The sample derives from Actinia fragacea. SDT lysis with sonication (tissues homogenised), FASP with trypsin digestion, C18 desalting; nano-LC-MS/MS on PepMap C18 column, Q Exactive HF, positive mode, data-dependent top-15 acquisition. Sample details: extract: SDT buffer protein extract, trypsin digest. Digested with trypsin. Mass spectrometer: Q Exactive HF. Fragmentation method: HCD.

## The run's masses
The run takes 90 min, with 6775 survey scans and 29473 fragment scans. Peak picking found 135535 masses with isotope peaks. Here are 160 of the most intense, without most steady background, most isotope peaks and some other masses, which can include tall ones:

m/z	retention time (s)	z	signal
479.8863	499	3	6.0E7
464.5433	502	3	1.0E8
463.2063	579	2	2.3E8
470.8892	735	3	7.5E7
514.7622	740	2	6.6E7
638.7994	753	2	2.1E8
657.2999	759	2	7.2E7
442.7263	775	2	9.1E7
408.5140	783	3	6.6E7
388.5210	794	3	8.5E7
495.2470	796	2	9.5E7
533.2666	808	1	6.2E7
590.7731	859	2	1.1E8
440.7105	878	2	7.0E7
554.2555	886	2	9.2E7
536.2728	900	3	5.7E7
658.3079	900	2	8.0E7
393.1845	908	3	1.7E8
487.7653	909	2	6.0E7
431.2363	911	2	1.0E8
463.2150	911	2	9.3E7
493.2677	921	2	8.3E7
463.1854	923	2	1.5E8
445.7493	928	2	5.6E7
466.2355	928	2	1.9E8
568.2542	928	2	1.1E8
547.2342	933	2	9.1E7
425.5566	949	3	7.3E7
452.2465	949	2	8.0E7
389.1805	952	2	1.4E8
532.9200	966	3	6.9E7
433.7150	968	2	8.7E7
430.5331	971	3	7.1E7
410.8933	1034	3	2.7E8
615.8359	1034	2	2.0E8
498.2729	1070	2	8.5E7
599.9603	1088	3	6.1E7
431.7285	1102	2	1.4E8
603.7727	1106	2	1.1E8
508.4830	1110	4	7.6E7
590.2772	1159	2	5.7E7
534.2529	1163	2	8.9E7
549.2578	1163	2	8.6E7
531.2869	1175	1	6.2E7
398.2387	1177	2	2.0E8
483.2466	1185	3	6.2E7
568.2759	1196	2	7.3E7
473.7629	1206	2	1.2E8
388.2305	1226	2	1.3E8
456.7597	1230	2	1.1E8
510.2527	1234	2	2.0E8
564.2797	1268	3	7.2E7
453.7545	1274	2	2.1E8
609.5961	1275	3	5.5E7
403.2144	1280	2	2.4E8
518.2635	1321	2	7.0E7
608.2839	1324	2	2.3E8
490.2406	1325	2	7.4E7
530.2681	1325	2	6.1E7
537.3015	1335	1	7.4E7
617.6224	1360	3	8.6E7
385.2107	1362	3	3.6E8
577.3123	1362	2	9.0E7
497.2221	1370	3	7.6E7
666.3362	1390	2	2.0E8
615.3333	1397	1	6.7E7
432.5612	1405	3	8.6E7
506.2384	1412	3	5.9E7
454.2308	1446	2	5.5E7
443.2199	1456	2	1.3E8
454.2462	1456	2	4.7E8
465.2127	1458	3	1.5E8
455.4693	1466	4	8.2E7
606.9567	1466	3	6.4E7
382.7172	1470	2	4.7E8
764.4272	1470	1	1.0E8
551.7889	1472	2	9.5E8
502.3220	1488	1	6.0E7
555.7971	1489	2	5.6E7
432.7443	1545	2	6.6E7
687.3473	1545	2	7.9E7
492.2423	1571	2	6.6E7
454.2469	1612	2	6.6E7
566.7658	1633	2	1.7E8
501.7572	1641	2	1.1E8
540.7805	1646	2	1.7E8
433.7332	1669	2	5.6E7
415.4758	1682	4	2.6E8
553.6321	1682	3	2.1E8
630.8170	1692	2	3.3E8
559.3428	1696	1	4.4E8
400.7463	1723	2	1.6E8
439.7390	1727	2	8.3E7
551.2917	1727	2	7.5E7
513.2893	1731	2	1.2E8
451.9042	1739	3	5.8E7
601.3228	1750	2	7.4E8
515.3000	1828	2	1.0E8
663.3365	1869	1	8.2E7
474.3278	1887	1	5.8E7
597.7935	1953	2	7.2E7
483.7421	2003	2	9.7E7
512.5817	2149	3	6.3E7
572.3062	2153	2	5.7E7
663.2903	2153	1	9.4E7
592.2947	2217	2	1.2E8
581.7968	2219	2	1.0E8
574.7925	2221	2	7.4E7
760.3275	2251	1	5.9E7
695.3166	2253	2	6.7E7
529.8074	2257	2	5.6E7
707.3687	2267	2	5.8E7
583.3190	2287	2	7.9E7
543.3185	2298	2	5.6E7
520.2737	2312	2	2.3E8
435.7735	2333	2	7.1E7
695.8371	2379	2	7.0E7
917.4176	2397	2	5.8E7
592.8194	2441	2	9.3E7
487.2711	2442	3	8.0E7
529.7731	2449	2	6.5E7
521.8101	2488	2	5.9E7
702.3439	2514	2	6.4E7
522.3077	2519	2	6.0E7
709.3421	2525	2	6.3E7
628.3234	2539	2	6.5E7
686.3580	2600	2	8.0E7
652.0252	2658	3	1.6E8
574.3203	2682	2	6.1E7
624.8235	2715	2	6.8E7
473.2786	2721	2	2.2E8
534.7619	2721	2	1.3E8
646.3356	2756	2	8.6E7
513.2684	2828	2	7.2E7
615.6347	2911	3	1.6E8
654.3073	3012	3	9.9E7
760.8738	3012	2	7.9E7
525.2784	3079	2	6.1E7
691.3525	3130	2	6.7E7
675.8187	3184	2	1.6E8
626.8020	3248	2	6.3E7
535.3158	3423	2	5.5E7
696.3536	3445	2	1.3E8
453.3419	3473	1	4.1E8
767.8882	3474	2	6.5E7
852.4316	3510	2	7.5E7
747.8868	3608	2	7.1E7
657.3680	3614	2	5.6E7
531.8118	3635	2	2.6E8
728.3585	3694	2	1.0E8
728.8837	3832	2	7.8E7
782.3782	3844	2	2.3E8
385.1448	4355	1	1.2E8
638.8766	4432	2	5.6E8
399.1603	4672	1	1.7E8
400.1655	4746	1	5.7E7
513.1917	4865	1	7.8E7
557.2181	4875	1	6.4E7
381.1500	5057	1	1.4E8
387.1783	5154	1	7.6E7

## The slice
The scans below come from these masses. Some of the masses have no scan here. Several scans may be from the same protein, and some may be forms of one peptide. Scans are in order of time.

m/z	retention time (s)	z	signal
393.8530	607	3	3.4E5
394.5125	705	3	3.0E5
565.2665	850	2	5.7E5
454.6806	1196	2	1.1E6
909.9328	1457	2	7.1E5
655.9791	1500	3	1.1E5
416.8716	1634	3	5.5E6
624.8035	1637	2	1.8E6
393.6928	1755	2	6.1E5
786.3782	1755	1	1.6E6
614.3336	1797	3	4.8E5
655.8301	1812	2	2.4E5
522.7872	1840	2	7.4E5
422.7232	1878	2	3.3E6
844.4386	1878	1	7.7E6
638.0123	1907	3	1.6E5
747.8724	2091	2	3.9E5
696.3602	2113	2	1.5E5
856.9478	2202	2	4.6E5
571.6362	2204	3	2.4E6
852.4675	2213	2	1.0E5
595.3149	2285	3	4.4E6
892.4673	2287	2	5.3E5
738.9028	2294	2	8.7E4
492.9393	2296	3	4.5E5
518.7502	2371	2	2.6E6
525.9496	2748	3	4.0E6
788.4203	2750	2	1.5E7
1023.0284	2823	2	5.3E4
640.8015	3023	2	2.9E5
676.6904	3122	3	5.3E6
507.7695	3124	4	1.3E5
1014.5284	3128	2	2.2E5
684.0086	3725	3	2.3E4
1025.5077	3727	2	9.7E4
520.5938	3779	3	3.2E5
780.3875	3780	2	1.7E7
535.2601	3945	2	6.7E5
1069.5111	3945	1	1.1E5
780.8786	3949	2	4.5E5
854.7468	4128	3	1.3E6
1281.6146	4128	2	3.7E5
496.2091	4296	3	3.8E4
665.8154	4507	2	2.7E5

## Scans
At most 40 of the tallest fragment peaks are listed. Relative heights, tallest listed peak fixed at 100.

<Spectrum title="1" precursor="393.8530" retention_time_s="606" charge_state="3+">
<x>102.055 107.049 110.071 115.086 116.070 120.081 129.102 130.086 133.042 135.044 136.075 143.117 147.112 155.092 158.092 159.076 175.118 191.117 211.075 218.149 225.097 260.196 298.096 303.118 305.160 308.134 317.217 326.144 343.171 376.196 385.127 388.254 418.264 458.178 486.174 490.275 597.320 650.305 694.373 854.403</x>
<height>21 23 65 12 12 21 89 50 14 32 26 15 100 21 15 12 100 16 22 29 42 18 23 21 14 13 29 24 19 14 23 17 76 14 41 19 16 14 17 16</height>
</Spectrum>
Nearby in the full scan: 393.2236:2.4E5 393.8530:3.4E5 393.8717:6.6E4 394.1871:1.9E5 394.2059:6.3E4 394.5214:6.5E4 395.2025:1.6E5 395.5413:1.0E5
Peptide: TSHC(cam)P(ox)YTGLK (confidence 60%)
From: Uncharacterized protein LOC116290938 (LOC116290938, A0A6P8HMQ5, Actinia tenebrosa), if the peptide is right
Fragment annotation: 147.11 = y1 | 260.20 = y2 | 317.22 = y3 | 418.26 = y4 | 694.37 = y6 | 854.40 = y7 | 326.14 = b3 | 486.17 = b4 | 129.10 = y1-H2O | 130.09 = y1-NH3 | 308.13 = b3-H2O | 458.18 = a4 | 159.08 = internal TG | 225.10 = internal SH | 298.10 = internal HC(cam) | 385.13 = internal SHC(cam) | 110.07 = imm H | 133.04 = imm C(cam) | 136.08 = imm Y

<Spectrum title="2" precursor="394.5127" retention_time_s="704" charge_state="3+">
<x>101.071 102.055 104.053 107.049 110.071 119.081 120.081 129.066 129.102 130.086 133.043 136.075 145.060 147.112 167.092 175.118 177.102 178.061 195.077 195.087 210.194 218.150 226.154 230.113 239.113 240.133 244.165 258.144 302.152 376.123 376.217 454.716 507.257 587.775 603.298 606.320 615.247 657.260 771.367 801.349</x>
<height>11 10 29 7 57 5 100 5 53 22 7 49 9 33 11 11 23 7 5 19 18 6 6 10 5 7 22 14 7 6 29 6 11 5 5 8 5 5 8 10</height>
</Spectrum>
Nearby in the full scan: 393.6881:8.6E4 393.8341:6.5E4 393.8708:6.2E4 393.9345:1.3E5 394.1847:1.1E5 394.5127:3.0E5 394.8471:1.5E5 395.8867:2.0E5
Peptide: DGTHYTMTQK (confidence 99%)
From: Aminopeptidase (LOC116295370, A0A6P8I2F1, Actinia tenebrosa)
Fragment annotation: 147.11 = y1 | 376.22 = y3 | 507.26 = y4 | 771.37 = y6 | 454.72 = y7++ | 129.10 = y1-H2O | 130.09 = y1-NH3 | 258.14 = y2-NH3 | 657.26 = b6-H2O | 145.06 = a2 | 230.11 = internal TQ | 239.11 = internal TH | 101.07 = imm Q | 104.05 = imm M | 110.07 = imm H | 136.08 = imm Y

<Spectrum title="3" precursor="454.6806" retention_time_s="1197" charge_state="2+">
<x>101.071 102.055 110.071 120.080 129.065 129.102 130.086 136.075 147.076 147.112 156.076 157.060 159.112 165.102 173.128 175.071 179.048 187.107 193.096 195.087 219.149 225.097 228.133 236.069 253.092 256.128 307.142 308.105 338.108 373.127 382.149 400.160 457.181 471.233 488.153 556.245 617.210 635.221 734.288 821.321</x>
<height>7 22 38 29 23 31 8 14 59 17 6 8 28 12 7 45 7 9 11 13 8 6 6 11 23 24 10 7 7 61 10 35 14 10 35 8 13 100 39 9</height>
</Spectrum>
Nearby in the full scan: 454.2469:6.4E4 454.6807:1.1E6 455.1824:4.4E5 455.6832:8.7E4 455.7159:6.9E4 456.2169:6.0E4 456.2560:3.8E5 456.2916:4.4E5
Peptide: SSVFDHGC(cam) (confidence 99%)
From: Uncharacterized protein LOC116290938 (LOC116290938, A0A6P8HMQ5, Actinia tenebrosa)
Fragment annotation: 179.05 = y1 | 236.07 = y2 | 373.13 = y3 | 488.15 = y4 | 635.22 = y5 | 734.29 = y6 | 821.32 = y7 | 175.07 = b2 | 617.21 = y5-H2O | 157.06 = b2-H2O | 256.13 = b3-H2O | 147.08 = a2 | 159.11 = internal SV-CO | 187.11 = internal SV | 195.09 = internal HG | 225.10 = internal DH-CO | 253.09 = internal DH | 400.16 = internal FDH | 457.18 = internal FDHG | 110.07 = imm H | 120.08 = imm F

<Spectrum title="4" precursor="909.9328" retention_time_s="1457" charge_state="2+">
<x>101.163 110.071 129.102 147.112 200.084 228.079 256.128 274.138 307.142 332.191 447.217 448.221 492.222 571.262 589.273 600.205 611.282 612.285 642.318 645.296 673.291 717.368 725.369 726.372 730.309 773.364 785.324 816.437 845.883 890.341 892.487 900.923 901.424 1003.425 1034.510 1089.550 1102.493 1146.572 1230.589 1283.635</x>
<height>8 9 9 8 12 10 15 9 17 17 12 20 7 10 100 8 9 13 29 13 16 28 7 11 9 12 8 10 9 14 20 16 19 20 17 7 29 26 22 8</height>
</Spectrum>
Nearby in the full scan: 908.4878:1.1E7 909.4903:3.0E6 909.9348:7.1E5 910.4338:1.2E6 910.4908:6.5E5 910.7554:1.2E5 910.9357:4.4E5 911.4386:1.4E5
Relative to scan 3, the neutral mass is about 910.50 Da heavier. Moved by the same mass: scan 3's y1 to 1089.55 (y9 here), y2 to 1146.57 (y10 here), y3 to 1283.64 (y11 here).
Peptide: SSVFDHGC(cam)IVKPGQC(cam)K (confidence 99%)
From: Uncharacterized protein LOC116290938 (LOC116290938, A0A6P8HMQ5, Actinia tenebrosa)
Fragment annotation: 147.11 = y1 | 307.14 = y2 | 492.22 = y4 | 589.27 = y5 | 717.37 = y6 | 816.44 = y7 | 1089.55 = y9 | 1146.57 = y10 | 1283.64 = y11 | 642.32 = y11++ | 773.36 = y13++ | 274.14 = b3 | 673.29 = b6 | 730.31 = b7 | 890.34 = b8 | 1003.43 = b9 | 1102.49 = b10 | 1230.59 = b11 | 129.10 = y1-H2O | 256.13 = b3-H2O | 645.30 = a6 | 900.92 = prec-H2O++ | 901.42 = prec-NH3++ | 110.07 = imm H

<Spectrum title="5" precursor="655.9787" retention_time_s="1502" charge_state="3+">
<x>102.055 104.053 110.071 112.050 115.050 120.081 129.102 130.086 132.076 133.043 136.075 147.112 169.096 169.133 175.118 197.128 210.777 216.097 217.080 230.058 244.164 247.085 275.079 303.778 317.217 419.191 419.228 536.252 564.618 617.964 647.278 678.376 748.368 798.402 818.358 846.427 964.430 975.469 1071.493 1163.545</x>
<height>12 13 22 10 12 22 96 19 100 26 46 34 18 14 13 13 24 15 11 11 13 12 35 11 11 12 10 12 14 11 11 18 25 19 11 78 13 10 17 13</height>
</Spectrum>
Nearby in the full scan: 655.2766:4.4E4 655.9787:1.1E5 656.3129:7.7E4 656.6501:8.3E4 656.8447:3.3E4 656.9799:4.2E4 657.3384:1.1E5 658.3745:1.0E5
Peptide: NC(cam)PVFK(cam)TSHC(cam)PYTGLK (confidence 40%)
From: Uncharacterized protein LOC116290938 (LOC116290938, A0A6P8HMQ5, Actinia tenebrosa), if the peptide is right
Fragment annotation: 147.11 = y1 | 317.22 = y3 | 678.38 = y6 | 975.47 = y8 | 1163.55 = y10 | 748.37 = y12++ | 846.43 = y14++ | 564.62 = y14+++ | 617.96 = y15+++ | 275.08 = b2 | 129.10 = y1-H2O | 130.09 = y1-NH3 | 247.09 = a2 | 419.19 = internal PYTG | 110.07 = imm H | 120.08 = imm F | 133.04 = imm C(cam) | 136.08 = imm Y

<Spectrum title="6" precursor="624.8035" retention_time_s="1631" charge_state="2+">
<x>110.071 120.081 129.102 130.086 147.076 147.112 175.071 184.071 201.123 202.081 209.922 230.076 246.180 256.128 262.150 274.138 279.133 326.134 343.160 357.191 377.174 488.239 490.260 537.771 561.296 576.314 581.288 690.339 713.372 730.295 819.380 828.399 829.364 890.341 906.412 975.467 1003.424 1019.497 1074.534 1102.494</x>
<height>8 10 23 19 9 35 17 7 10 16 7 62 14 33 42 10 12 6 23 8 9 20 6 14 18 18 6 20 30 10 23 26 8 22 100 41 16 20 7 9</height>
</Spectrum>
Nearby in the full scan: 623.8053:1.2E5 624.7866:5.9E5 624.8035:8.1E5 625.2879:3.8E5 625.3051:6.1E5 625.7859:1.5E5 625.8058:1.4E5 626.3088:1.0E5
Relative to scan 3, this peptide measures about 340.25 Da heavier. Shared peaks include that scan's b2. Moved by the same mass: scan 3's y2 to 576.31 (y5 here), y3 to 713.37 (y6 here), y4 to 828.40 (y7 here), y5 to 975.47 (y8 here), y6 to 1074.53 (y9 here).
Peptide: SSVFDHGC(cam)IVK (confidence 99%)
From: Uncharacterized protein LOC116290938 (LOC116290938, A0A6P8HMQ5, Actinia tenebrosa)
Fragment annotation: 147.11 = y1 | 246.18 = y2 | 576.31 = y5 | 713.37 = y6 | 357.19 = y6++ | 828.40 = y7 | 975.47 = y8 | 488.24 = y8++ | 1074.53 = y9 | 537.77 = y9++ | 581.29 = y10++ | 175.07 = b2 | 274.14 = b3 | 890.34 = b8 | 1003.42 = b9 | 1102.49 = b10 | 129.10 = y1-H2O | 130.09 = y1-NH3 | 256.13 = b3-H2O | 147.08 = a2 | 110.07 = imm H | 120.08 = imm F

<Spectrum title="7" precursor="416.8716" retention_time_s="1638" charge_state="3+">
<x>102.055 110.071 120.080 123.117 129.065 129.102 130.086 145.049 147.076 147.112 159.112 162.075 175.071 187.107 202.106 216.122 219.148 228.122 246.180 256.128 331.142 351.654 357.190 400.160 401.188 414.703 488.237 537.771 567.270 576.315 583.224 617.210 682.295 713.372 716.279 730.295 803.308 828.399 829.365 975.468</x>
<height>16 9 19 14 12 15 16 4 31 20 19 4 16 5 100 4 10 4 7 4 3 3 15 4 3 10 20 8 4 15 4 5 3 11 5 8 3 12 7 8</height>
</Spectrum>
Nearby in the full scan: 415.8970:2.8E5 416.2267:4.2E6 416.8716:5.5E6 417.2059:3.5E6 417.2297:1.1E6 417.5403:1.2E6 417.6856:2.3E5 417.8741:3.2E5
The same neutral mass as scan 6, in a different charge state and at about the same time. The peaks in common include that scan's y2, y5, y6, y6++, y7, y8, y8++ and y9++.
Peptide: SSVFDHGC(cam)IVK (confidence 99%)
From: Uncharacterized protein LOC116290938 (LOC116290938, A0A6P8HMQ5, Actinia tenebrosa)
Fragment annotation: 147.11 = y1 | 246.18 = y2 | 576.32 = y5 | 713.37 = y6 | 357.19 = y6++ | 828.40 = y7 | 414.70 = y7++ | 975.47 = y8 | 488.24 = y8++ | 537.77 = y9++ | 175.07 = b2 | 129.10 = y1-H2O | 130.09 = y1-NH3 | 256.13 = b3-H2O | 147.08 = a2 | 159.11 = internal SV-CO | 187.11 = internal SV | 331.14 = internal GC(cam)I | 400.16 = internal FDH | 110.07 = imm H | 120.08 = imm F

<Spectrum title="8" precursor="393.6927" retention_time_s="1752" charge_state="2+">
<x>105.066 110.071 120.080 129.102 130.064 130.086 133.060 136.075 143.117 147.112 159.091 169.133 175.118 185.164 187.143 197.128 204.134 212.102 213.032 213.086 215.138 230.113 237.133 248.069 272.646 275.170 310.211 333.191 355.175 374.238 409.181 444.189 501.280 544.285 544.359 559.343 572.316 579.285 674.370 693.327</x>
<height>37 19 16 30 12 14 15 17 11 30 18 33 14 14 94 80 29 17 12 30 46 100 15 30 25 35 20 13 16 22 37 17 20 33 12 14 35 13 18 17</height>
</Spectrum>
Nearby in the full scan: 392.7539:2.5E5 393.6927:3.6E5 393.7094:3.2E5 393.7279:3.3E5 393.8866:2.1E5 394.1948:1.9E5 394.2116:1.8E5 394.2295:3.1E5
Peptide: SC(cam)PVLPN (confidence 95%)
From: Uncharacterized protein LOC116290938 (LOC116290938, A0A6P8HMQ5, Actinia tenebrosa)
Fragment annotation: 133.06 = y1 | 230.11 = y2 | 248.07 = b2 | 444.19 = b4 | 212.10 = y2-H2O | 213.09 = y2-NH3

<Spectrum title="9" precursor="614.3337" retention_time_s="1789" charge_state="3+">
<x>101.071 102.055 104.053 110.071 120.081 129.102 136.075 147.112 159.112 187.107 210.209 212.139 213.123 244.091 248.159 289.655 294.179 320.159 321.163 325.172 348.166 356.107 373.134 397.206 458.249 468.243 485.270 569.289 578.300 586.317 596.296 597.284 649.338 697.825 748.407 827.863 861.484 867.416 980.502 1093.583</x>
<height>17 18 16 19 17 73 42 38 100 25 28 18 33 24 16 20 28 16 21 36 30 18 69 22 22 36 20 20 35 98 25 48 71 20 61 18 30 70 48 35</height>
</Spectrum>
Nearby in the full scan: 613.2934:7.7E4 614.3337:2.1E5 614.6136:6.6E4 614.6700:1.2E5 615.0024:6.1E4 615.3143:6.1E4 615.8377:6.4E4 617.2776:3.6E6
Peptide: HAIQQAVLLGYNEEKK (confidence 90%)
From: Uncharacterized protein LOC116290938 (LOC116290938, A0A6P8HMQ5, Actinia tenebrosa)
Fragment annotation: 147.11 = y1 | 867.42 = y7 | 980.50 = y8 | 1093.58 = y9 | 578.30 = b5 | 289.66 = b5++ | 649.34 = b6 | 325.17 = b6++ | 748.41 = b7 | 861.48 = b8 | 129.10 = y1-H2O | 373.13 = internal NEE | 101.07 = imm Q | 102.06 = imm E | 110.07 = imm H | 136.08 = imm Y

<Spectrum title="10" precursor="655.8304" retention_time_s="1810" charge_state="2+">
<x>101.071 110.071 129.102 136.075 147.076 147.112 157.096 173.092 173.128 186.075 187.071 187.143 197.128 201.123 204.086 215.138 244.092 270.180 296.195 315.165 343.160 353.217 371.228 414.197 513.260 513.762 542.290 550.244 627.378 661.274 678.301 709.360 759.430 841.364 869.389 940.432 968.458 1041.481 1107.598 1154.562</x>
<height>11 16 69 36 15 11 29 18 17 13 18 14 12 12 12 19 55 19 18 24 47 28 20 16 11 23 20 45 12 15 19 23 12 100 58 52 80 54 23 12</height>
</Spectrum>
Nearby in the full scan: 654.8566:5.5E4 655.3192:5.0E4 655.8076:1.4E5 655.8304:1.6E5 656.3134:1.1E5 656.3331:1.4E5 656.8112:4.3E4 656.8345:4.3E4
Peptide: GVLTVYQGGSSDK (confidence 99%)
From: ATP synthase F(1) complex subunit delta, mitochondrial (LOC116294842, A0A6P8HT25, Actinia tenebrosa)
Fragment annotation: 147.11 = y1 | 550.24 = y6 | 678.30 = y7 | 841.36 = y8 | 940.43 = y9 | 1041.48 = y10 | 1154.56 = y11 | 157.10 = b2 | 270.18 = b3 | 371.23 = b4 | 661.27 = y7-NH3 | 353.22 = b4-H2O | 129.10 = a2 | 173.13 = internal TV-CO | 187.14 = internal LT-CO | 197.13 = internal LT-H2O | 201.12 = internal TV | 215.14 = internal LT | 101.07 = imm Q | 136.08 = imm Y

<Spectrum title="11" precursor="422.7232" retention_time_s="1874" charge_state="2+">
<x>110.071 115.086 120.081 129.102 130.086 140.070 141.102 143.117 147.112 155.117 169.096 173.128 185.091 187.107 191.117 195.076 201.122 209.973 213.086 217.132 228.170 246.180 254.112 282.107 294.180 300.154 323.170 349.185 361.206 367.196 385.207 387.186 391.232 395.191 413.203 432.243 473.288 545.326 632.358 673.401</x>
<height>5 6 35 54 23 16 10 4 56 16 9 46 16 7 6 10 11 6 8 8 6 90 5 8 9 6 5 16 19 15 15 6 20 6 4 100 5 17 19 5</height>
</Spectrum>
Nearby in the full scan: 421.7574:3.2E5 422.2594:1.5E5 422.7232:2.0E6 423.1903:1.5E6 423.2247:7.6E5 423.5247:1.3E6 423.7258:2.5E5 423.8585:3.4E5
Peptide: (pyro)-QTSIADVK (confidence 99%)
From: Uncharacterized protein LOC116290938 (LOC116290938, A0A6P8HMQ5, Actinia tenebrosa)
Fragment annotation: 147.11 = y1 | 246.18 = y2 | 361.21 = y3 | 432.24 = y4 | 545.33 = y5 | 632.36 = y6 | 213.09 = b2 | 413.20 = b4 | 129.10 = y1-H2O | 130.09 = y1-NH3 | 228.17 = y2-H2O | 195.08 = b2-H2O | 282.11 = b3-H2O | 395.19 = b4-H2O | 185.09 = a2 | 385.21 = a4 | 173.13 = internal SI-CO | 201.12 = internal SI | 300.15 = internal IAD | 387.19 = internal SIAD

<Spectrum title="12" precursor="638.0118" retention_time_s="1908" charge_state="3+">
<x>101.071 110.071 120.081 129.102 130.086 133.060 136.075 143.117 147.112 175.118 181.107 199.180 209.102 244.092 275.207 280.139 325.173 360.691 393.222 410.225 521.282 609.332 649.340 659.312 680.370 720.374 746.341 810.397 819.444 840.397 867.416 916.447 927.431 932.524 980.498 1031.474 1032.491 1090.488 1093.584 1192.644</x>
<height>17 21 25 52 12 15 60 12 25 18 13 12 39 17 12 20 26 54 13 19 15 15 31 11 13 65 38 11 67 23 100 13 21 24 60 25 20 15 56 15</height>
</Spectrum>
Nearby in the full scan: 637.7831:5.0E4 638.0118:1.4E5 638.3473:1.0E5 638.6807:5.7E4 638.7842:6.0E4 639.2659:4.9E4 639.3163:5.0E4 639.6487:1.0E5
Compared with scan 9, this peptide measures about 71.03 Da heavier. The peaks in common include scan 9's y1, y7, y8 and y9. Shifted by that mass, divided by the ion's charge: scan 9's b5 to 649.34 (b6 here), b5++ to 325.17 (b6++ here), b6 to 720.37 (b7 here), b6++ to 360.69 (b7++ here), b7 to 819.44 (b8 here).
Peptide: AHAIQQAVLLGYNEEKK (confidence 99%)
From: Uncharacterized protein LOC116290938 (LOC116290938, A0A6P8HMQ5, Actinia tenebrosa)
Fragment annotation: 147.11 = y1 | 275.21 = y2 | 810.40 = y6 | 867.42 = y7 | 980.50 = y8 | 1093.58 = y9 | 1192.64 = y10 | 209.10 = b2 | 280.14 = b3 | 393.22 = b4 | 521.28 = b5 | 649.34 = b6 | 325.17 = b6++ | 720.37 = b7 | 360.69 = b7++ | 819.44 = b8 | 410.23 = b8++ | 932.52 = b9 | 129.10 = y1-H2O | 130.09 = y1-NH3 | 181.11 = a2 | 244.09 = internal NE | 101.07 = imm Q | 110.07 = imm H | 136.08 = imm Y

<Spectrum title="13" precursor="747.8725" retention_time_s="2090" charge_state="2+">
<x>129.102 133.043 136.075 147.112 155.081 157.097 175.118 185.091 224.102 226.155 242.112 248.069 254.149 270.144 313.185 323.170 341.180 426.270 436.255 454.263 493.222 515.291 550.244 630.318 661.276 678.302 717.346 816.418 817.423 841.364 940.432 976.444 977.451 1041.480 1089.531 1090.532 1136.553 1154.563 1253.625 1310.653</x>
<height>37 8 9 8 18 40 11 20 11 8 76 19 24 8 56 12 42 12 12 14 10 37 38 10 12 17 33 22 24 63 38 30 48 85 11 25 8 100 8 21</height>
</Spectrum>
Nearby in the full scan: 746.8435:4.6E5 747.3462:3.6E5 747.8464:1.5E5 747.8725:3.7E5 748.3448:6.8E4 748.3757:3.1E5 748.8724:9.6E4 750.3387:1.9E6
Compared with scan 10, the neutral mass is about 184.08 Da heavier. Recurring here: that scan's y1, y6, y7, y8, y9, y10 and y11. Moved by the same mass: that scan's b2 to 341.18 (b4 here), b3 to 454.26 (b5 here).
Peptide: SPGVLTVYQGGSSDK (confidence 99%)
From: ATP synthase F(1) complex subunit delta, mitochondrial (LOC116294842, A0A6P8HT25, Actinia tenebrosa)
Fragment annotation: 147.11 = y1 | 493.22 = y5 | 550.24 = y6 | 678.30 = y7 | 841.36 = y8 | 940.43 = y9 | 1041.48 = y10 | 1154.56 = y11 | 1253.63 = y12 | 1310.65 = y13 | 185.09 = b2 | 242.11 = b3 | 341.18 = b4 | 454.26 = b5 | 129.10 = y1-H2O | 661.28 = y7-NH3 | 1136.55 = y11-H2O | 224.10 = b3-H2O | 323.17 = b4-H2O | 436.26 = b5-H2O | 157.10 = a2 | 313.19 = a4 | 426.27 = a5 | 155.08 = internal PG | 254.15 = internal PGV | 136.08 = imm Y

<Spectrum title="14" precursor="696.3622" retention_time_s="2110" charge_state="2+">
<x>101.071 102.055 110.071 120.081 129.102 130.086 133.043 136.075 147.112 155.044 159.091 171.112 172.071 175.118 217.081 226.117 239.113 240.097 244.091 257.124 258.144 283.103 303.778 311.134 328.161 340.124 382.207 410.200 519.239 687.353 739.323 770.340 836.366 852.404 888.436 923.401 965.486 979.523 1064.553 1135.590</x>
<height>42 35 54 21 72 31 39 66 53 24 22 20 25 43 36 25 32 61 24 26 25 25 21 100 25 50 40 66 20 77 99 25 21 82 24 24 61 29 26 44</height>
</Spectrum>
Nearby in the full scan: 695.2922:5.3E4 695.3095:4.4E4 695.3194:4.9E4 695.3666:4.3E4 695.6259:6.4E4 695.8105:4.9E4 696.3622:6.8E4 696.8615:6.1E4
Peptide: QQAVLLGYNEEK (confidence 99%)
From: Uncharacterized protein LOC116290938 (LOC116290938, A0A6P8HMQ5, Actinia tenebrosa)
Fragment annotation: 147.11 = y1 | 519.24 = y4 | 739.32 = y6 | 852.40 = y7 | 965.49 = y8 | 1064.55 = y9 | 1135.59 = y10 | 257.12 = b2 | 328.16 = b3 | 129.10 = y1-H2O | 130.09 = y1-NH3 | 258.14 = y2-H2O | 239.11 = b2-H2O | 240.10 = b2-NH3 | 311.13 = b3-NH3 | 410.20 = b4-NH3 | 101.07 = a1 | 687.35 = prec-H2O++ | 171.11 = internal AV | 244.09 = internal NE | 102.06 = imm E | 136.08 = imm Y

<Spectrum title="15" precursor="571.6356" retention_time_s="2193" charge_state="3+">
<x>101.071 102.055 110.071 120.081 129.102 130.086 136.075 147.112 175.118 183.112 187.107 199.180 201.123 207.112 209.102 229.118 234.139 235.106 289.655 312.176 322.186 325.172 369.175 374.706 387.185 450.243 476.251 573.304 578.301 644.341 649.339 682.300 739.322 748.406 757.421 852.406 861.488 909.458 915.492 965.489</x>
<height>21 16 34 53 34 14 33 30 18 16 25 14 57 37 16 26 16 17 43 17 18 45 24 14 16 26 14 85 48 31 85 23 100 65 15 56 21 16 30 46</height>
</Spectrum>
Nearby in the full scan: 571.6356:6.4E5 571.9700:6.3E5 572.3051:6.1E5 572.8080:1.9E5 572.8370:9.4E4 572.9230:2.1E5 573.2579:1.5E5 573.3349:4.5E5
Relative to scan 9, this peptide measures about 128.09 Da lighter. Shared peaks include that scan's b5, b5++, b6, b6++, b7, b8 and y1. Shifted by that mass: scan 9's y7 to 739.32 (y6 here), y8 to 852.41 (y7 here), y9 to 965.49 (y8 here).
Peptide: HAIQQAVLLGYNEEK (confidence 99%)
From: Uncharacterized protein LOC116290938 (LOC116290938, A0A6P8HMQ5, Actinia tenebrosa)
Fragment annotation: 147.11 = y1 | 682.30 = y5 | 739.32 = y6 | 852.41 = y7 | 965.49 = y8 | 209.10 = b2 | 322.19 = b3 | 450.24 = b4 | 578.30 = b5 | 289.66 = b5++ | 649.34 = b6 | 325.17 = b6++ | 748.41 = b7 | 374.71 = b7++ | 861.49 = b8 | 129.10 = y1-H2O | 130.09 = y1-NH3 | 387.19 = y3-H2O | 101.07 = imm Q | 102.06 = imm E | 110.07 = imm H | 136.08 = imm Y

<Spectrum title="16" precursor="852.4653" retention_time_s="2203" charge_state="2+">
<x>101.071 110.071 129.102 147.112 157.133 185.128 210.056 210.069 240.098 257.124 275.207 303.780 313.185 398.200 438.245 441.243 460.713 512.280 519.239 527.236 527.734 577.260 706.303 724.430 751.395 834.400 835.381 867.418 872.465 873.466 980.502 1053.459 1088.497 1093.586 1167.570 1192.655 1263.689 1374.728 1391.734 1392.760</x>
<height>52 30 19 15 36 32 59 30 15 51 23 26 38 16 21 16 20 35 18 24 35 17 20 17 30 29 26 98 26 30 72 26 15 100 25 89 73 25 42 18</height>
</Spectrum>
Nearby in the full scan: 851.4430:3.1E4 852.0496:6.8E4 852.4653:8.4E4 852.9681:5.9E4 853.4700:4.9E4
Relative to scan 9, this peptide measures about 137.06 Da lighter. Shared peaks include scan 9's y1, y7, y8 and y9. Shifted by that mass: that scan's b5 to 441.24 (b4 here), b6 to 512.28 (b5 here), b8 to 724.43 (b7 here).
Peptide: AIQQAVLLGYNEEKK (confidence 99%)
From: Uncharacterized protein LOC116290938 (LOC116290938, A0A6P8HMQ5, Actinia tenebrosa)
Fragment annotation: 147.11 = y1 | 275.21 = y2 | 867.42 = y7 | 980.50 = y8 | 1093.59 = y9 | 1192.66 = y10 | 1263.69 = y11 | 1391.73 = y12 | 185.13 = b2 | 313.19 = b3 | 441.24 = b4 | 512.28 = b5 | 724.43 = b7 | 129.10 = y1-H2O | 1374.73 = y12-NH3 | 751.40 = y13-H2O++ | 157.13 = a2 | 257.12 = internal QQ | 101.07 = imm Q

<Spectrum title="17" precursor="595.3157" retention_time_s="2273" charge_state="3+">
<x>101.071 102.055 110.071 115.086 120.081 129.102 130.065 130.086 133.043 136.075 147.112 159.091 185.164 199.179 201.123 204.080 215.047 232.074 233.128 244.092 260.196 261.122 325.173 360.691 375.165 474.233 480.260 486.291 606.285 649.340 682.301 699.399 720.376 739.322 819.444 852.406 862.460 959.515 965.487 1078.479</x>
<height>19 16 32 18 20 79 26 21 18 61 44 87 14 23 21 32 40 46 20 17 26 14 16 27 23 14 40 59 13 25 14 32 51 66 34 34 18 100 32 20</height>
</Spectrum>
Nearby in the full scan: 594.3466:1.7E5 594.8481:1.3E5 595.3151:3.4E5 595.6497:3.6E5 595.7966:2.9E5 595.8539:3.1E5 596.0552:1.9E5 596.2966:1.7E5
Compared with scan 15, this peptide measures about 71.04 Da heavier. The peaks in common include scan 15's y1, y5, y6, y7 and y8. Moved by the same mass, divided by the ion's charge: scan 15's b5 to 649.34 (b6 here), b5++ to 325.17 (b6++ here), b6 to 720.38 (b7 here), b6++ to 360.69 (b7++ here), b7 to 819.44 (b8 here).
Peptide: AHAIQQAVLLGYNEEK (confidence 90%)
From: Uncharacterized protein LOC116290938 (LOC116290938, A0A6P8HMQ5, Actinia tenebrosa)
Fragment annotation: 147.11 = y1 | 682.30 = y5 | 739.32 = y6 | 852.41 = y7 | 965.49 = y8 | 649.34 = b6 | 325.17 = b6++ | 720.38 = b7 | 360.69 = b7++ | 819.44 = b8 | 129.10 = y1-H2O | 130.09 = y1-NH3 | 101.07 = imm Q | 102.06 = imm E | 110.07 = imm H | 136.08 = imm Y

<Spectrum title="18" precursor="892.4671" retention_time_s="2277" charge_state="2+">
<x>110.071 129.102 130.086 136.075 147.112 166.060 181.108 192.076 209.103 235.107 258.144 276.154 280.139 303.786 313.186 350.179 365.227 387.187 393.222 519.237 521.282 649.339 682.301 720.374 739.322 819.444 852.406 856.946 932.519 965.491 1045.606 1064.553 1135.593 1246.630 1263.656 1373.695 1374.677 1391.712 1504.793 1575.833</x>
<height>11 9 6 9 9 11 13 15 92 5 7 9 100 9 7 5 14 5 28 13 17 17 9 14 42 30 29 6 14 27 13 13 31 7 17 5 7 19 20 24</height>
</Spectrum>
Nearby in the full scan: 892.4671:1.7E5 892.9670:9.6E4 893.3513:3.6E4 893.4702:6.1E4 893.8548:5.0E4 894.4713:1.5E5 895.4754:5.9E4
Same neutral mass as scan 17, at another charge and at about the same time. Recurring here: that scan's b6, b7, b8, y1, y5, y6, y7 and y8.
Peptide: AHAIQQAVLLGYNEEK (confidence 99%)
From: Uncharacterized protein LOC116290938 (LOC116290938, A0A6P8HMQ5, Actinia tenebrosa)
Fragment annotation: 147.11 = y1 | 276.15 = y2 | 519.24 = y4 | 682.30 = y5 | 739.32 = y6 | 852.41 = y7 | 965.49 = y8 | 1064.55 = y9 | 1135.59 = y10 | 1263.66 = y11 | 1391.71 = y12 | 1504.79 = y13 | 1575.83 = y14 | 856.95 = y15++ | 209.10 = b2 | 280.14 = b3 | 393.22 = b4 | 521.28 = b5 | 649.34 = b6 | 720.37 = b7 | 819.44 = b8 | 932.52 = b9 | 1045.61 = b10 | 129.10 = y1-H2O | 130.09 = y1-NH3 | 258.14 = y2-H2O | 387.19 = y3-H2O | 1246.63 = y11-NH3 | 1373.70 = y12-H2O | 1374.68 = y12-NH3 | 181.11 = a2 | 365.23 = a4 | 313.19 = internal AIQ | 110.07 = imm H | 136.08 = imm Y

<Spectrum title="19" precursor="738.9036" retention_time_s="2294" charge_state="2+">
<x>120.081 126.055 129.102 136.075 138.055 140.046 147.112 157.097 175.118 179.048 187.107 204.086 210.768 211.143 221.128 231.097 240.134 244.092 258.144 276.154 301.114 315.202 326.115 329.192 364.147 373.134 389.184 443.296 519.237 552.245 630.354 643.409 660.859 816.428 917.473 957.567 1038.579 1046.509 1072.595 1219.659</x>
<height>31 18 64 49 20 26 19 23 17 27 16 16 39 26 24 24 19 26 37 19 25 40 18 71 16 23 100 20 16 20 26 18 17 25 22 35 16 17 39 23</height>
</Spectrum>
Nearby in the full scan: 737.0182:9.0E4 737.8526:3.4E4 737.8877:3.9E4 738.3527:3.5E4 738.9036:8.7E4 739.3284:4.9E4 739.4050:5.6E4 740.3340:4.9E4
Peptide: GVTFDSGGISIKPAK (confidence 99%)
From: Cytosol aminopeptidase (LOC116296827, A0A6P8I6X4, Actinia tenebrosa)
Fragment annotation: 147.11 = y1 | 315.20 = y3 | 443.30 = y4 | 643.41 = y6 | 957.57 = y10 | 1072.60 = y11 | 1219.66 = y12 | 660.86 = y13++ | 157.10 = b2 | 258.14 = b3 | 240.13 = b3-H2O | 129.10 = a2 | 364.15 = internal TFD | 120.08 = imm F

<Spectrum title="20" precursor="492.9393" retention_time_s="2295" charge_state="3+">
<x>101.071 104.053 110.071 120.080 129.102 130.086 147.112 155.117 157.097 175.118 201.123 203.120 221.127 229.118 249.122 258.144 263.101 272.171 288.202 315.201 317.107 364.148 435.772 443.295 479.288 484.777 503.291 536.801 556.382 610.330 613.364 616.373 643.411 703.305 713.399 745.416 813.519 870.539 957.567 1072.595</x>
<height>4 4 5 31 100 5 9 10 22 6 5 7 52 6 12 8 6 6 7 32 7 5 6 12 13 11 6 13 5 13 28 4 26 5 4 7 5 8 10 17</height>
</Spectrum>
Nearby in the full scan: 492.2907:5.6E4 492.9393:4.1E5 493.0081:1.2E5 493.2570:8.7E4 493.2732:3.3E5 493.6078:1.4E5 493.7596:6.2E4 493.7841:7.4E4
Same neutral mass as scan 19, in a different charge state and at about the same time. Recurring here: scan 19's b2, b3, y1, y3, y4, y6, y10 and y11.
Peptide: GVTFDSGGISIKPAK (confidence 99%)
From: Cytosol aminopeptidase (LOC116296827, A0A6P8I6X4, Actinia tenebrosa)
Fragment annotation: 147.11 = y1 | 315.20 = y3 | 443.30 = y4 | 556.38 = y5 | 643.41 = y6 | 813.52 = y8 | 870.54 = y9 | 435.77 = y9++ | 957.57 = y10 | 479.29 = y10++ | 1072.60 = y11 | 536.80 = y11++ | 610.33 = y12++ | 157.10 = b2 | 258.14 = b3 | 130.09 = y1-NH3 | 201.12 = y2-NH3 | 703.31 = b8-H2O | 129.10 = a2 | 221.13 = internal TF-CO | 249.12 = internal TF | 263.10 = internal FD | 317.11 = internal DSGG | 364.15 = internal TFD | 120.08 = imm F

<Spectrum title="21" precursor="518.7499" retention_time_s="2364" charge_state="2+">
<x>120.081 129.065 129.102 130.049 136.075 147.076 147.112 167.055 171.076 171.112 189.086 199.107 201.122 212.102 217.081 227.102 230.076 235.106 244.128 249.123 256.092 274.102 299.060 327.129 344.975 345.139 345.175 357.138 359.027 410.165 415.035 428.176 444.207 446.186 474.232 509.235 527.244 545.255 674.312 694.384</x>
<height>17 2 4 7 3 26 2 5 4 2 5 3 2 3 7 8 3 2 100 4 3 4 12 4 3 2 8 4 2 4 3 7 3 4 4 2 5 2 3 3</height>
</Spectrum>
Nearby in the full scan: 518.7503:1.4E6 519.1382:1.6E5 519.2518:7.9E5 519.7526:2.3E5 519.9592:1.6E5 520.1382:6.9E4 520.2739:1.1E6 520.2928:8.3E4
Peptide: TDGTAVFTPQ (confidence 99%)
From: Uncharacterized protein LOC116290938 (LOC116290938, A0A6P8HMQ5, Actinia tenebrosa)
Fragment annotation: 147.08 = y1 | 244.13 = y2 | 345.18 = y3 | 217.08 = b2 | 274.10 = b3 | 446.19 = b5 | 545.26 = b6 | 129.07 = y1-H2O | 130.05 = y1-NH3 | 227.10 = y2-NH3 | 474.23 = y4-H2O | 256.09 = b3-H2O | 357.14 = b4-H2O | 428.18 = b5-H2O | 527.24 = b6-H2O | 674.31 = b7-H2O | 189.09 = a2 | 171.11 = internal AV | 199.11 = internal TP | 249.12 = internal FT | 345.14 = internal DGTA | 120.08 = imm F

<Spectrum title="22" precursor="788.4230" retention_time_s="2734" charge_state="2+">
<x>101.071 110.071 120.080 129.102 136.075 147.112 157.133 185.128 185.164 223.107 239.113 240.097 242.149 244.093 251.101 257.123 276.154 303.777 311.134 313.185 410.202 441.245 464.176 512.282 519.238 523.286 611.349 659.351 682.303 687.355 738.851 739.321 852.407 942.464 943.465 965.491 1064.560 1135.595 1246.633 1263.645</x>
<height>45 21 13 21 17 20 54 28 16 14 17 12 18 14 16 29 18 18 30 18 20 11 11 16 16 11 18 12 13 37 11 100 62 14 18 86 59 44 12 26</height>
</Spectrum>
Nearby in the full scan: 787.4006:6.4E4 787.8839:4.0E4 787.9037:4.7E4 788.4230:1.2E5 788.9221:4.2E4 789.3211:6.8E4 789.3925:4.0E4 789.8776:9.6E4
Against scan 16, this peptide measures about 128.08 Da lighter. Shared peaks include that scan's b2, b3, b4, b5 and y1. Shifted by that mass: that scan's y7 to 739.32 (y6 here), y8 to 852.41 (y7 here), y9 to 965.49 (y8 here), y10 to 1064.56 (y9 here), y11 to 1135.60 (y10 here).
Peptide: AIQQAVLLGYNEEK (confidence 99%)
From: Uncharacterized protein LOC116290938 (LOC116290938, A0A6P8HMQ5, Actinia tenebrosa)
Fragment annotation: 147.11 = y1 | 276.15 = y2 | 519.24 = y4 | 682.30 = y5 | 739.32 = y6 | 852.41 = y7 | 965.49 = y8 | 1064.56 = y9 | 1135.60 = y10 | 1263.65 = y11 | 185.13 = b2 | 313.19 = b3 | 441.25 = b4 | 512.28 = b5 | 611.35 = b6 | 129.10 = y1-H2O | 1246.63 = y11-NH3 | 687.36 = y12-H2O++ | 157.13 = a2 | 242.15 = internal IQ | 244.09 = internal NE | 257.12 = internal QQ | 464.18 = internal GYNE | 101.07 = imm Q | 136.08 = imm Y

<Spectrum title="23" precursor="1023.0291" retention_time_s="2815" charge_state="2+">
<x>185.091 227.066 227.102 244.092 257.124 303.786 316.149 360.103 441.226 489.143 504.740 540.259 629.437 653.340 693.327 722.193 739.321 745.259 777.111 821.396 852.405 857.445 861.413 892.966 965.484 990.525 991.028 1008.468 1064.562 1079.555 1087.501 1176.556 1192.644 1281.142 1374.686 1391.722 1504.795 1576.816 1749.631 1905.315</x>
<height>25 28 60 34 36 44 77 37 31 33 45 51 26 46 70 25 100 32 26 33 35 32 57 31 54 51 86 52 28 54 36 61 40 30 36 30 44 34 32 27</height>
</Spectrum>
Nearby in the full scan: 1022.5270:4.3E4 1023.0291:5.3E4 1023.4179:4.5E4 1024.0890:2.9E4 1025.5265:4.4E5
Peptide: IM(ox)AHAIQQAVLLGYNEEK isolated at M+1 (confidence 80%); IMAH(ox)AIQQAVLLGYNEEK isolated at M+1 (confidence 10%)
Positional isomers that this scan does not fully resolve.
From: Uncharacterized protein LOC116290938 (LOC116290938, A0A6P8HMQ5, Actinia tenebrosa)
Fragment annotation for the leading candidate: 739.32 = y6 | 852.41 = y7 | 965.48 = y8 | 1064.56 = y9 | 1391.72 = y12 | 1504.80 = y13 | 540.26 = b5 | 653.34 = b6 | 1079.56 = b10 | 1192.64 = b11 | 1374.69 = y12-NH3 | 990.53 = prec-CH4SO++ | 991.03 = prec-CH4SO++ M+1

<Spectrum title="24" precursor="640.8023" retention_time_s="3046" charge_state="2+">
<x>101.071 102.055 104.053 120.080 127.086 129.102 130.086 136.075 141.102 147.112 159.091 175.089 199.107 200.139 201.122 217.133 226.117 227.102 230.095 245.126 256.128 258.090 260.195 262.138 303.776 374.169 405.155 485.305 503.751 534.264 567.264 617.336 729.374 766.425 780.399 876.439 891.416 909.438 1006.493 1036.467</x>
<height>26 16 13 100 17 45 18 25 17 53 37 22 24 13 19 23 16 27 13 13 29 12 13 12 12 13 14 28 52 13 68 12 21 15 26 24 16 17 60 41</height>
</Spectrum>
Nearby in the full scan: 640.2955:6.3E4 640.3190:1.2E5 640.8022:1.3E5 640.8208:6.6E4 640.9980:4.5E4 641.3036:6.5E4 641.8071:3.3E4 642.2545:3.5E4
Peptide: FPC(cam)FDEPQLK (confidence 99%)
From: Aminopeptidase (LOC116295370, A0A6P8I2F1, Actinia tenebrosa)
Fragment annotation: 147.11 = y1 | 260.20 = y2 | 485.31 = y4 | 729.37 = y6 | 876.44 = y7 | 1036.47 = y8 | 567.26 = y9++ | 245.13 = b2 | 405.16 = b3 | 129.10 = y1-H2O | 130.09 = y1-NH3 | 217.13 = a2 | 199.11 = internal EP-CO | 226.12 = internal PQ | 227.10 = internal EP | 230.10 = internal PC(cam)-CO | 258.09 = internal PC(cam) | 101.07 = imm Q | 102.06 = imm E | 120.08 = imm F

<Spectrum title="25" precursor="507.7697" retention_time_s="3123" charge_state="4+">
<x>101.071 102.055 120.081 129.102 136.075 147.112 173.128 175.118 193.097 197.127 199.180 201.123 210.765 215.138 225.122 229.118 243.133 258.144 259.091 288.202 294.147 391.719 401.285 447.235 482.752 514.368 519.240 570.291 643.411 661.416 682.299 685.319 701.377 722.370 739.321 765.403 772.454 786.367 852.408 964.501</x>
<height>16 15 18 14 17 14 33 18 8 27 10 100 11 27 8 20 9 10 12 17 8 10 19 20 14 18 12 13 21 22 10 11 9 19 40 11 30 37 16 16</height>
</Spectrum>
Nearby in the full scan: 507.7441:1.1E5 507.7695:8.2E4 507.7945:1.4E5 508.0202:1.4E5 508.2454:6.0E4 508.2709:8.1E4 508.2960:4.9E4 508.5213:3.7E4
Relative to scan 17, the neutral mass is about 244.12 Da heavier. Recurring here: that scan's y1, y5, y6 and y7. Moved by the same mass, divided by the ion's charge: scan 17's b6++ to 447.24 (b8++ here), b7 to 964.50 (b9 here), b7++ to 482.75 (b9++ here).
Peptide: IMAHAIQQAVLLGYNEEK (confidence 90%)
From: Uncharacterized protein LOC116290938 (LOC116290938, A0A6P8HMQ5, Actinia tenebrosa)
Fragment annotation: 147.11 = y1 | 519.24 = y4 | 682.30 = y5 | 739.32 = y6 | 852.41 = y7 | 765.40 = b7 | 447.24 = b8++ | 964.50 = b9 | 482.75 = b9++ | 129.10 = y1-H2O | 258.14 = y2-H2O | 101.07 = imm Q | 102.06 = imm E | 136.08 = imm Y

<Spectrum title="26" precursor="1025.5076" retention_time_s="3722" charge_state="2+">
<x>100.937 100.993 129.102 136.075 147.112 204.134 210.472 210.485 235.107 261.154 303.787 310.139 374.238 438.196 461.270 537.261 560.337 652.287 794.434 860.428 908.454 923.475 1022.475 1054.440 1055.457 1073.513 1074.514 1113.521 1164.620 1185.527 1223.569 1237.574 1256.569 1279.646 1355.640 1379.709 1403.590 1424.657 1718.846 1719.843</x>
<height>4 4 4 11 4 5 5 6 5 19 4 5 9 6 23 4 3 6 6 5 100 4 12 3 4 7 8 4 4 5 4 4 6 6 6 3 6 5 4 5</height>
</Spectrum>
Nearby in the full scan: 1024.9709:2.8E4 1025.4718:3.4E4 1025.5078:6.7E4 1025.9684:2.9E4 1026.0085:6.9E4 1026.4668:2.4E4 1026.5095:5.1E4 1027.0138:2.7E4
Peptide: YAPPDQVDQLEYAVSIGGK (confidence 99%)
From: Aminopeptidase (LOC116295370, A0A6P8I2F1, Actinia tenebrosa)
Fragment annotation: 147.11 = y1 | 204.13 = y2 | 261.15 = y3 | 374.24 = y4 | 461.27 = y5 | 560.34 = y6 | 794.43 = y8 | 923.48 = y9 | 1164.62 = y11 | 1279.65 = y12 | 1718.85 = y16 | 908.45 = y17++ | 235.11 = b2 | 1256.57 = b11 | 129.10 = y1-H2O | 310.14 = internal PPD | 438.20 = internal PPDQ | 537.26 = internal PPDQV | 652.29 = internal PPDQVD | 136.08 = imm Y | 1719.84 = y16 M+1

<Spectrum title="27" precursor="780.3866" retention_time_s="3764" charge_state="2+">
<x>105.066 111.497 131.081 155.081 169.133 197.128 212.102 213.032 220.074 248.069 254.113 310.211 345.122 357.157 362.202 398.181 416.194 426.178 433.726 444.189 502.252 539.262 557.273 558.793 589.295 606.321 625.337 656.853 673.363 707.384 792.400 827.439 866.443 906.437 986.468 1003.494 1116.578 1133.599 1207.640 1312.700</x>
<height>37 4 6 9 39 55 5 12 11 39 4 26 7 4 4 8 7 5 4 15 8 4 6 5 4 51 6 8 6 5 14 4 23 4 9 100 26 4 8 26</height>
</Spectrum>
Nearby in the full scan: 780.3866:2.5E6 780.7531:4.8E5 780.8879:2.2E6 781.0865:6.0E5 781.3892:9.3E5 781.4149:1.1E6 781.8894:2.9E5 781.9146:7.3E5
Against scan 8, this peptide measures about 773.39 Da heavier. The peaks in common include that scan's b2 and b4. Moved by the same mass: that scan's y1 to 906.44 (y7 here), y2 to 1003.49 (y8 here).
Peptide: SC(cam)PVLPNWPFNTK (confidence 99%)
From: Uncharacterized protein LOC116290938 (LOC116290938, A0A6P8HMQ5, Actinia tenebrosa)
Fragment annotation: 362.20 = y3 | 606.32 = y5 | 792.40 = y6 | 906.44 = y7 | 1003.49 = y8 | 502.25 = y8++ | 1116.58 = y9 | 558.79 = y9++ | 1312.70 = y11 | 656.85 = y11++ | 248.07 = b2 | 345.12 = b3 | 444.19 = b4 | 557.27 = b5 | 589.30 = y5-NH3 | 986.47 = y8-NH3 | 426.18 = b4-H2O | 539.26 = b5-H2O | 220.07 = a2 | 416.19 = a4 | 169.13 = internal PV-CO | 197.13 = internal PV | 212.10 = internal PN | 310.21 = internal PVL | 357.16 = internal C(cam)PV | 398.18 = internal PNW | 707.38 = internal PVLPNW

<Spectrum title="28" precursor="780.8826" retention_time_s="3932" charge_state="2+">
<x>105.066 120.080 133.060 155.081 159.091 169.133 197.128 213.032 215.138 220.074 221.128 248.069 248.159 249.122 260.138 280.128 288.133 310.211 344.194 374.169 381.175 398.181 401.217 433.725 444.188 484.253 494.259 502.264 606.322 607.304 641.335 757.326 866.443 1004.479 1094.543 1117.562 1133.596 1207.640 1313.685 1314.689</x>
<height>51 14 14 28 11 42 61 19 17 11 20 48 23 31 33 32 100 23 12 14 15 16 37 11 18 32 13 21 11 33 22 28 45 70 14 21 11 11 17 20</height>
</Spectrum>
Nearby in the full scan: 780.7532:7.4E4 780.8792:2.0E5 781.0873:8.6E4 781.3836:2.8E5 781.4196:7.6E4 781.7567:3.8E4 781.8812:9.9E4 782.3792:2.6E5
Peptide: SC(cam)PVLPN(deam)WPFNTK (confidence 40%); SC(cam)PVLPNWPFN(deam)TK (confidence 20%)
Positional isomers that this scan does not fully resolve.
From: Uncharacterized protein LOC116290938 (LOC116290938, A0A6P8HMQ5, Actinia tenebrosa), if the peptide is right
Fragment annotation for the leading candidate: 248.16 = y2 | 606.32 = y5 | 1004.48 = y8 | 1117.56 = y9 | 1313.69 = y11 | 248.07 = b2 | 444.19 = b4 | 344.19 = y3-H2O | 220.07 = a2 | 310.21 = internal PVL | 757.33 = internal PN(deam)WPFN | 120.08 = imm F | 159.09 = imm W | 1314.69 = y11 M+1

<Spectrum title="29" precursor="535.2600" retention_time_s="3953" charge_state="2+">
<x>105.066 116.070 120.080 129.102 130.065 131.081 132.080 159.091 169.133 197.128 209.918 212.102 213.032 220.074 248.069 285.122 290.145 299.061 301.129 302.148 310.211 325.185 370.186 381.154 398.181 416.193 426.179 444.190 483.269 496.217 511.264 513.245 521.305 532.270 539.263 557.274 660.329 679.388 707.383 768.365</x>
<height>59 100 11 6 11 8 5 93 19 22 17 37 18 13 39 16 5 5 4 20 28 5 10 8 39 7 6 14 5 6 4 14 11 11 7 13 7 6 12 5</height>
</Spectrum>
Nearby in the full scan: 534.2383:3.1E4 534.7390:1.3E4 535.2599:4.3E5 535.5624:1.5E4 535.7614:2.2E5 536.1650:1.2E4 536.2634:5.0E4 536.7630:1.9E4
Relative to scan 8, this peptide measures about 283.13 Da heavier. The peaks in common include that scan's b2 and b4. Shifted by that mass: scan 8's y1 to 416.19 (y3 here), y2 to 513.25 (y4 here).
Peptide: SC(cam)PVLPNWP (confidence 99%)
From: Uncharacterized protein LOC116290938 (LOC116290938, A0A6P8HMQ5, Actinia tenebrosa)
Fragment annotation: 116.07 = y1 | 302.15 = y2 | 416.19 = y3 | 513.25 = y4 | 248.07 = b2 | 444.19 = b4 | 557.27 = b5 | 768.37 = b7 | 398.18 = y3-H2O | 496.22 = y4-NH3 | 426.18 = b4-H2O | 539.26 = b5-H2O | 220.07 = a2 | 169.13 = internal PV-CO | 197.13 = internal PV | 212.10 = internal PN | 301.13 = internal NW | 310.21 = internal PVL | 325.19 = internal LPN | 511.26 = internal LPNW | 521.31 = internal PVLPN | 707.38 = internal PVLPNW | 159.09 = imm W

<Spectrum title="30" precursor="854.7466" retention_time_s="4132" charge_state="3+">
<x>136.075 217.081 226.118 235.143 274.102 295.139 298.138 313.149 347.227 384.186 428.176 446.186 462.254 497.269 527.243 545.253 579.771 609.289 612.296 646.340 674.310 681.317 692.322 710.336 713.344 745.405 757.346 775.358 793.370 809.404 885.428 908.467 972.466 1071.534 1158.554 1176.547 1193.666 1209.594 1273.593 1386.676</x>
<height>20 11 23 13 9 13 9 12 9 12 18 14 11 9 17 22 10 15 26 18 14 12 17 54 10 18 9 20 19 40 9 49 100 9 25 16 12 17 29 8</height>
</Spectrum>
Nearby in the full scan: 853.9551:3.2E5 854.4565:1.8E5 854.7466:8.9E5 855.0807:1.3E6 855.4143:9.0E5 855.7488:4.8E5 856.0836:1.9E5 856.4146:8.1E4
Peptide: TDGTAVFTPQSAIDSVYVTMDDVK isolated at M+2 (confidence 90%)
From: Uncharacterized protein LOC116290938 (LOC116290938, A0A6P8HMQ5, Actinia tenebrosa)
Fragment annotation: 217.08 = b2 | 274.10 = b3 | 446.19 = b5 | 545.25 = b6 | 692.32 = b7 | 793.37 = b8 | 1176.55 = b12 | 428.18 = b5-H2O | 527.24 = b6-H2O | 674.31 = b7-H2O | 775.36 = b8-H2O | 295.14 = internal PQS-H2O | 313.15 = internal PQS | 384.19 = internal PQSA | 497.27 = internal PQSAI | 612.30 = internal PQSAID | 136.08 = imm Y

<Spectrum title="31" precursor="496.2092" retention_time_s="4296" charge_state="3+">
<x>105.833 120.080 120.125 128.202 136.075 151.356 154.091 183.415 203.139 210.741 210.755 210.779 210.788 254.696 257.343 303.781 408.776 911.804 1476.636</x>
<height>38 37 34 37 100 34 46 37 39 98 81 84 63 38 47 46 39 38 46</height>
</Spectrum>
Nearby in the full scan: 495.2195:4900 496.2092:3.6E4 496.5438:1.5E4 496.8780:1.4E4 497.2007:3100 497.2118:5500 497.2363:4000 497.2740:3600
Peptide: no reliable match

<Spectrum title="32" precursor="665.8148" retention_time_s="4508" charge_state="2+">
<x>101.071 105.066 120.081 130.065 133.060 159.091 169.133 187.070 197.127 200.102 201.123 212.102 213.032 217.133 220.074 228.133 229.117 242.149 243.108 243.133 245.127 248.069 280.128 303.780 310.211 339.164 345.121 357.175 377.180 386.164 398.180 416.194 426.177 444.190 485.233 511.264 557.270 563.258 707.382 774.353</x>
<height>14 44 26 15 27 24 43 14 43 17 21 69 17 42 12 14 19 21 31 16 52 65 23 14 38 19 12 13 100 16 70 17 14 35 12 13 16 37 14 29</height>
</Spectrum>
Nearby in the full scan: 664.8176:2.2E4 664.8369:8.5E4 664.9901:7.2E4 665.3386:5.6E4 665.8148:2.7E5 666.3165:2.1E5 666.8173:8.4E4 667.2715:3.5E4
Relative to scan 27, this peptide measures about 229.14 Da lighter. Shared peaks include that scan's b2, b3, b4 and b5. Moved by the same mass: scan 27's y3 to 133.06 (y1 here), y5 to 377.18 (y3 here), y6 to 563.26 (y4 here), y8 to 774.35 (y6 here).
Peptide: SC(cam)PVLPNWPFN (confidence 99%)
From: Uncharacterized protein LOC116290938 (LOC116290938, A0A6P8HMQ5, Actinia tenebrosa)
Fragment annotation: 133.06 = y1 | 280.13 = y2 | 377.18 = y3 | 563.26 = y4 | 774.35 = y6 | 248.07 = b2 | 345.12 = b3 | 444.19 = b4 | 557.27 = b5 | 426.18 = b4-H2O | 220.07 = a2 | 416.19 = a4 | 310.21 = internal PVL | 398.18 = internal PNW | 511.26 = internal LPNW | 707.38 = internal PVLPNW | 120.08 = imm F | 159.09 = imm W

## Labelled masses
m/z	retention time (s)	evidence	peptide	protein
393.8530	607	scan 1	TSHC(cam)P(ox)YTGLK (uncertain)	Uncharacterized protein LOC116290938 (A0A6P8HMQ5), if the peptide is right
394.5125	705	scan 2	DGTHYTMTQK	Aminopeptidase (A0A6P8I2F1)
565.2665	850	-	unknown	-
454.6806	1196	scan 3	SSVFDHGC(cam)	Uncharacterized protein LOC116290938 (A0A6P8HMQ5)
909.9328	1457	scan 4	SSVFDHGC(cam)IVKPGQC(cam)K	Uncharacterized protein LOC116290938 (A0A6P8HMQ5)
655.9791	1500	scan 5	NC(cam)PVFK(cam)TSHC(cam)PYTGLK (only a guess)	Uncharacterized protein LOC116290938 (A0A6P8HMQ5), if the peptide is right
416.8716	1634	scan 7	SSVFDHGC(cam)IVK	Uncharacterized protein LOC116290938 (A0A6P8HMQ5)
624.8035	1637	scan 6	SSVFDHGC(cam)IVK	Uncharacterized protein LOC116290938 (A0A6P8HMQ5)
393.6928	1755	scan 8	SC(cam)PVLPN	Uncharacterized protein LOC116290938 (A0A6P8HMQ5)
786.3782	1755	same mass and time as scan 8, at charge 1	SC(cam)PVLPN	Uncharacterized protein LOC116290938 (A0A6P8HMQ5)
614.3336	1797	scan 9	HAIQQAVLLGYNEEKK	Uncharacterized protein LOC116290938 (A0A6P8HMQ5)
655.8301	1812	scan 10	GVLTVYQGGSSDK	ATP synthase F(1) complex subunit delta, mitochondrial (A0A6P8HT25)
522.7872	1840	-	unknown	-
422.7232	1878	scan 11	(pyro)-QTSIADVK	Uncharacterized protein LOC116290938 (A0A6P8HMQ5)
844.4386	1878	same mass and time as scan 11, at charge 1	(pyro)-QTSIADVK	Uncharacterized protein LOC116290938 (A0A6P8HMQ5)
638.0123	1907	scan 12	AHAIQQAVLLGYNEEKK	Uncharacterized protein LOC116290938 (A0A6P8HMQ5)
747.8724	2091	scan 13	SPGVLTVYQGGSSDK	ATP synthase F(1) complex subunit delta, mitochondrial (A0A6P8HT25)
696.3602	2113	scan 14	QQAVLLGYNEEK	Uncharacterized protein LOC116290938 (A0A6P8HMQ5)
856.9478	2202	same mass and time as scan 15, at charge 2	HAIQQAVLLGYNEEK	Uncharacterized protein LOC116290938 (A0A6P8HMQ5)
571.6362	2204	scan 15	HAIQQAVLLGYNEEK	Uncharacterized protein LOC116290938 (A0A6P8HMQ5)
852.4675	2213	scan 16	AIQQAVLLGYNEEKK	Uncharacterized protein LOC116290938 (A0A6P8HMQ5)
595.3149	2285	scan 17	AHAIQQAVLLGYNEEK	Uncharacterized protein LOC116290938 (A0A6P8HMQ5)
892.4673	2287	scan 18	AHAIQQAVLLGYNEEK	Uncharacterized protein LOC116290938 (A0A6P8HMQ5)
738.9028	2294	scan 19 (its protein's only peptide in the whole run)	GVTFDSGGISIKPAK	Cytosol aminopeptidase (A0A6P8I6X4) (rests on one peptide)
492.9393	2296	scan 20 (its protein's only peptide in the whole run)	GVTFDSGGISIKPAK	Cytosol aminopeptidase (A0A6P8I6X4) (rests on one peptide)
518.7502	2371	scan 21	TDGTAVFTPQ	Uncharacterized protein LOC116290938 (A0A6P8HMQ5)
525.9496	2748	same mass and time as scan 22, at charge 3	AIQQAVLLGYNEEK	Uncharacterized protein LOC116290938 (A0A6P8HMQ5)
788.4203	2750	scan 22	AIQQAVLLGYNEEK	Uncharacterized protein LOC116290938 (A0A6P8HMQ5)
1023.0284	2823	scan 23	IM(ox)AHAIQQAVLLGYNEEK isolated at M+1 (site uncertain)	Uncharacterized protein LOC116290938 (A0A6P8HMQ5)
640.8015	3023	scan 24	FPC(cam)FDEPQLK	Aminopeptidase (A0A6P8I2F1)
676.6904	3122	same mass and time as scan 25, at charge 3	IMAHAIQQAVLLGYNEEK	Uncharacterized protein LOC116290938 (A0A6P8HMQ5)
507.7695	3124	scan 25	IMAHAIQQAVLLGYNEEK	Uncharacterized protein LOC116290938 (A0A6P8HMQ5)
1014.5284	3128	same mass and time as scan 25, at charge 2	IMAHAIQQAVLLGYNEEK	Uncharacterized protein LOC116290938 (A0A6P8HMQ5)
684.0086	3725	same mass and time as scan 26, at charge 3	YAPPDQVDQLEYAVSIGGK	Aminopeptidase (A0A6P8I2F1)
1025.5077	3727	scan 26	YAPPDQVDQLEYAVSIGGK	Aminopeptidase (A0A6P8I2F1)
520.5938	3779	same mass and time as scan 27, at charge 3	SC(cam)PVLPNWPFNTK	Uncharacterized protein LOC116290938 (A0A6P8HMQ5)
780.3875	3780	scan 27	SC(cam)PVLPNWPFNTK	Uncharacterized protein LOC116290938 (A0A6P8HMQ5)
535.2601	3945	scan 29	SC(cam)PVLPNWP	Uncharacterized protein LOC116290938 (A0A6P8HMQ5)
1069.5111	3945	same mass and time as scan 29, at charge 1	SC(cam)PVLPNWP	Uncharacterized protein LOC116290938 (A0A6P8HMQ5)
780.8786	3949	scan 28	SC(cam)PVLPN(deam)WPFNTK (only a guess)	Uncharacterized protein LOC116290938 (A0A6P8HMQ5), if the peptide is right
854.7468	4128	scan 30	TDGTAVFTPQSAIDSVYVTMDDVK isolated at M+2	Uncharacterized protein LOC116290938 (A0A6P8HMQ5)
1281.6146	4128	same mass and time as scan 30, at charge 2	TDGTAVFTPQSAIDSVYVTMDDVK isolated at M+2	Uncharacterized protein LOC116290938 (A0A6P8HMQ5)
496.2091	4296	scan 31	unknown	-
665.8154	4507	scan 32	SC(cam)PVLPNWPFN	Uncharacterized protein LOC116290938 (A0A6P8HMQ5)

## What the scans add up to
- Scans 2, 24 and 26: 3 peptides of Aminopeptidase (LOC116295370, A0A6P8I2F1, Actinia tenebrosa). These scans cover residues 238-247, 316-334 and 543-552 of its 912 residues.
- Scans 3, 4, 6, 7, 8, 9, 11, 12, 14, 15, 16, 17, 18, 21, 22, 23, 25, 27, 29, 30 and 32: 18 peptides of Uncharacterized protein LOC116290938 (LOC116290938, A0A6P8HMQ5, Actinia tenebrosa). These scans cover residues 4-11, 34-49, 71-89 and 93-129 of its 676 residues. Scans 1, 5 and 28 may belong here too.
- Scans 10 and 13: 2 peptides of ATP synthase F(1) complex subunit delta, mitochondrial (LOC116294842, A0A6P8HT25, Actinia tenebrosa). These scans cover residues 78-92 of its 165 residues.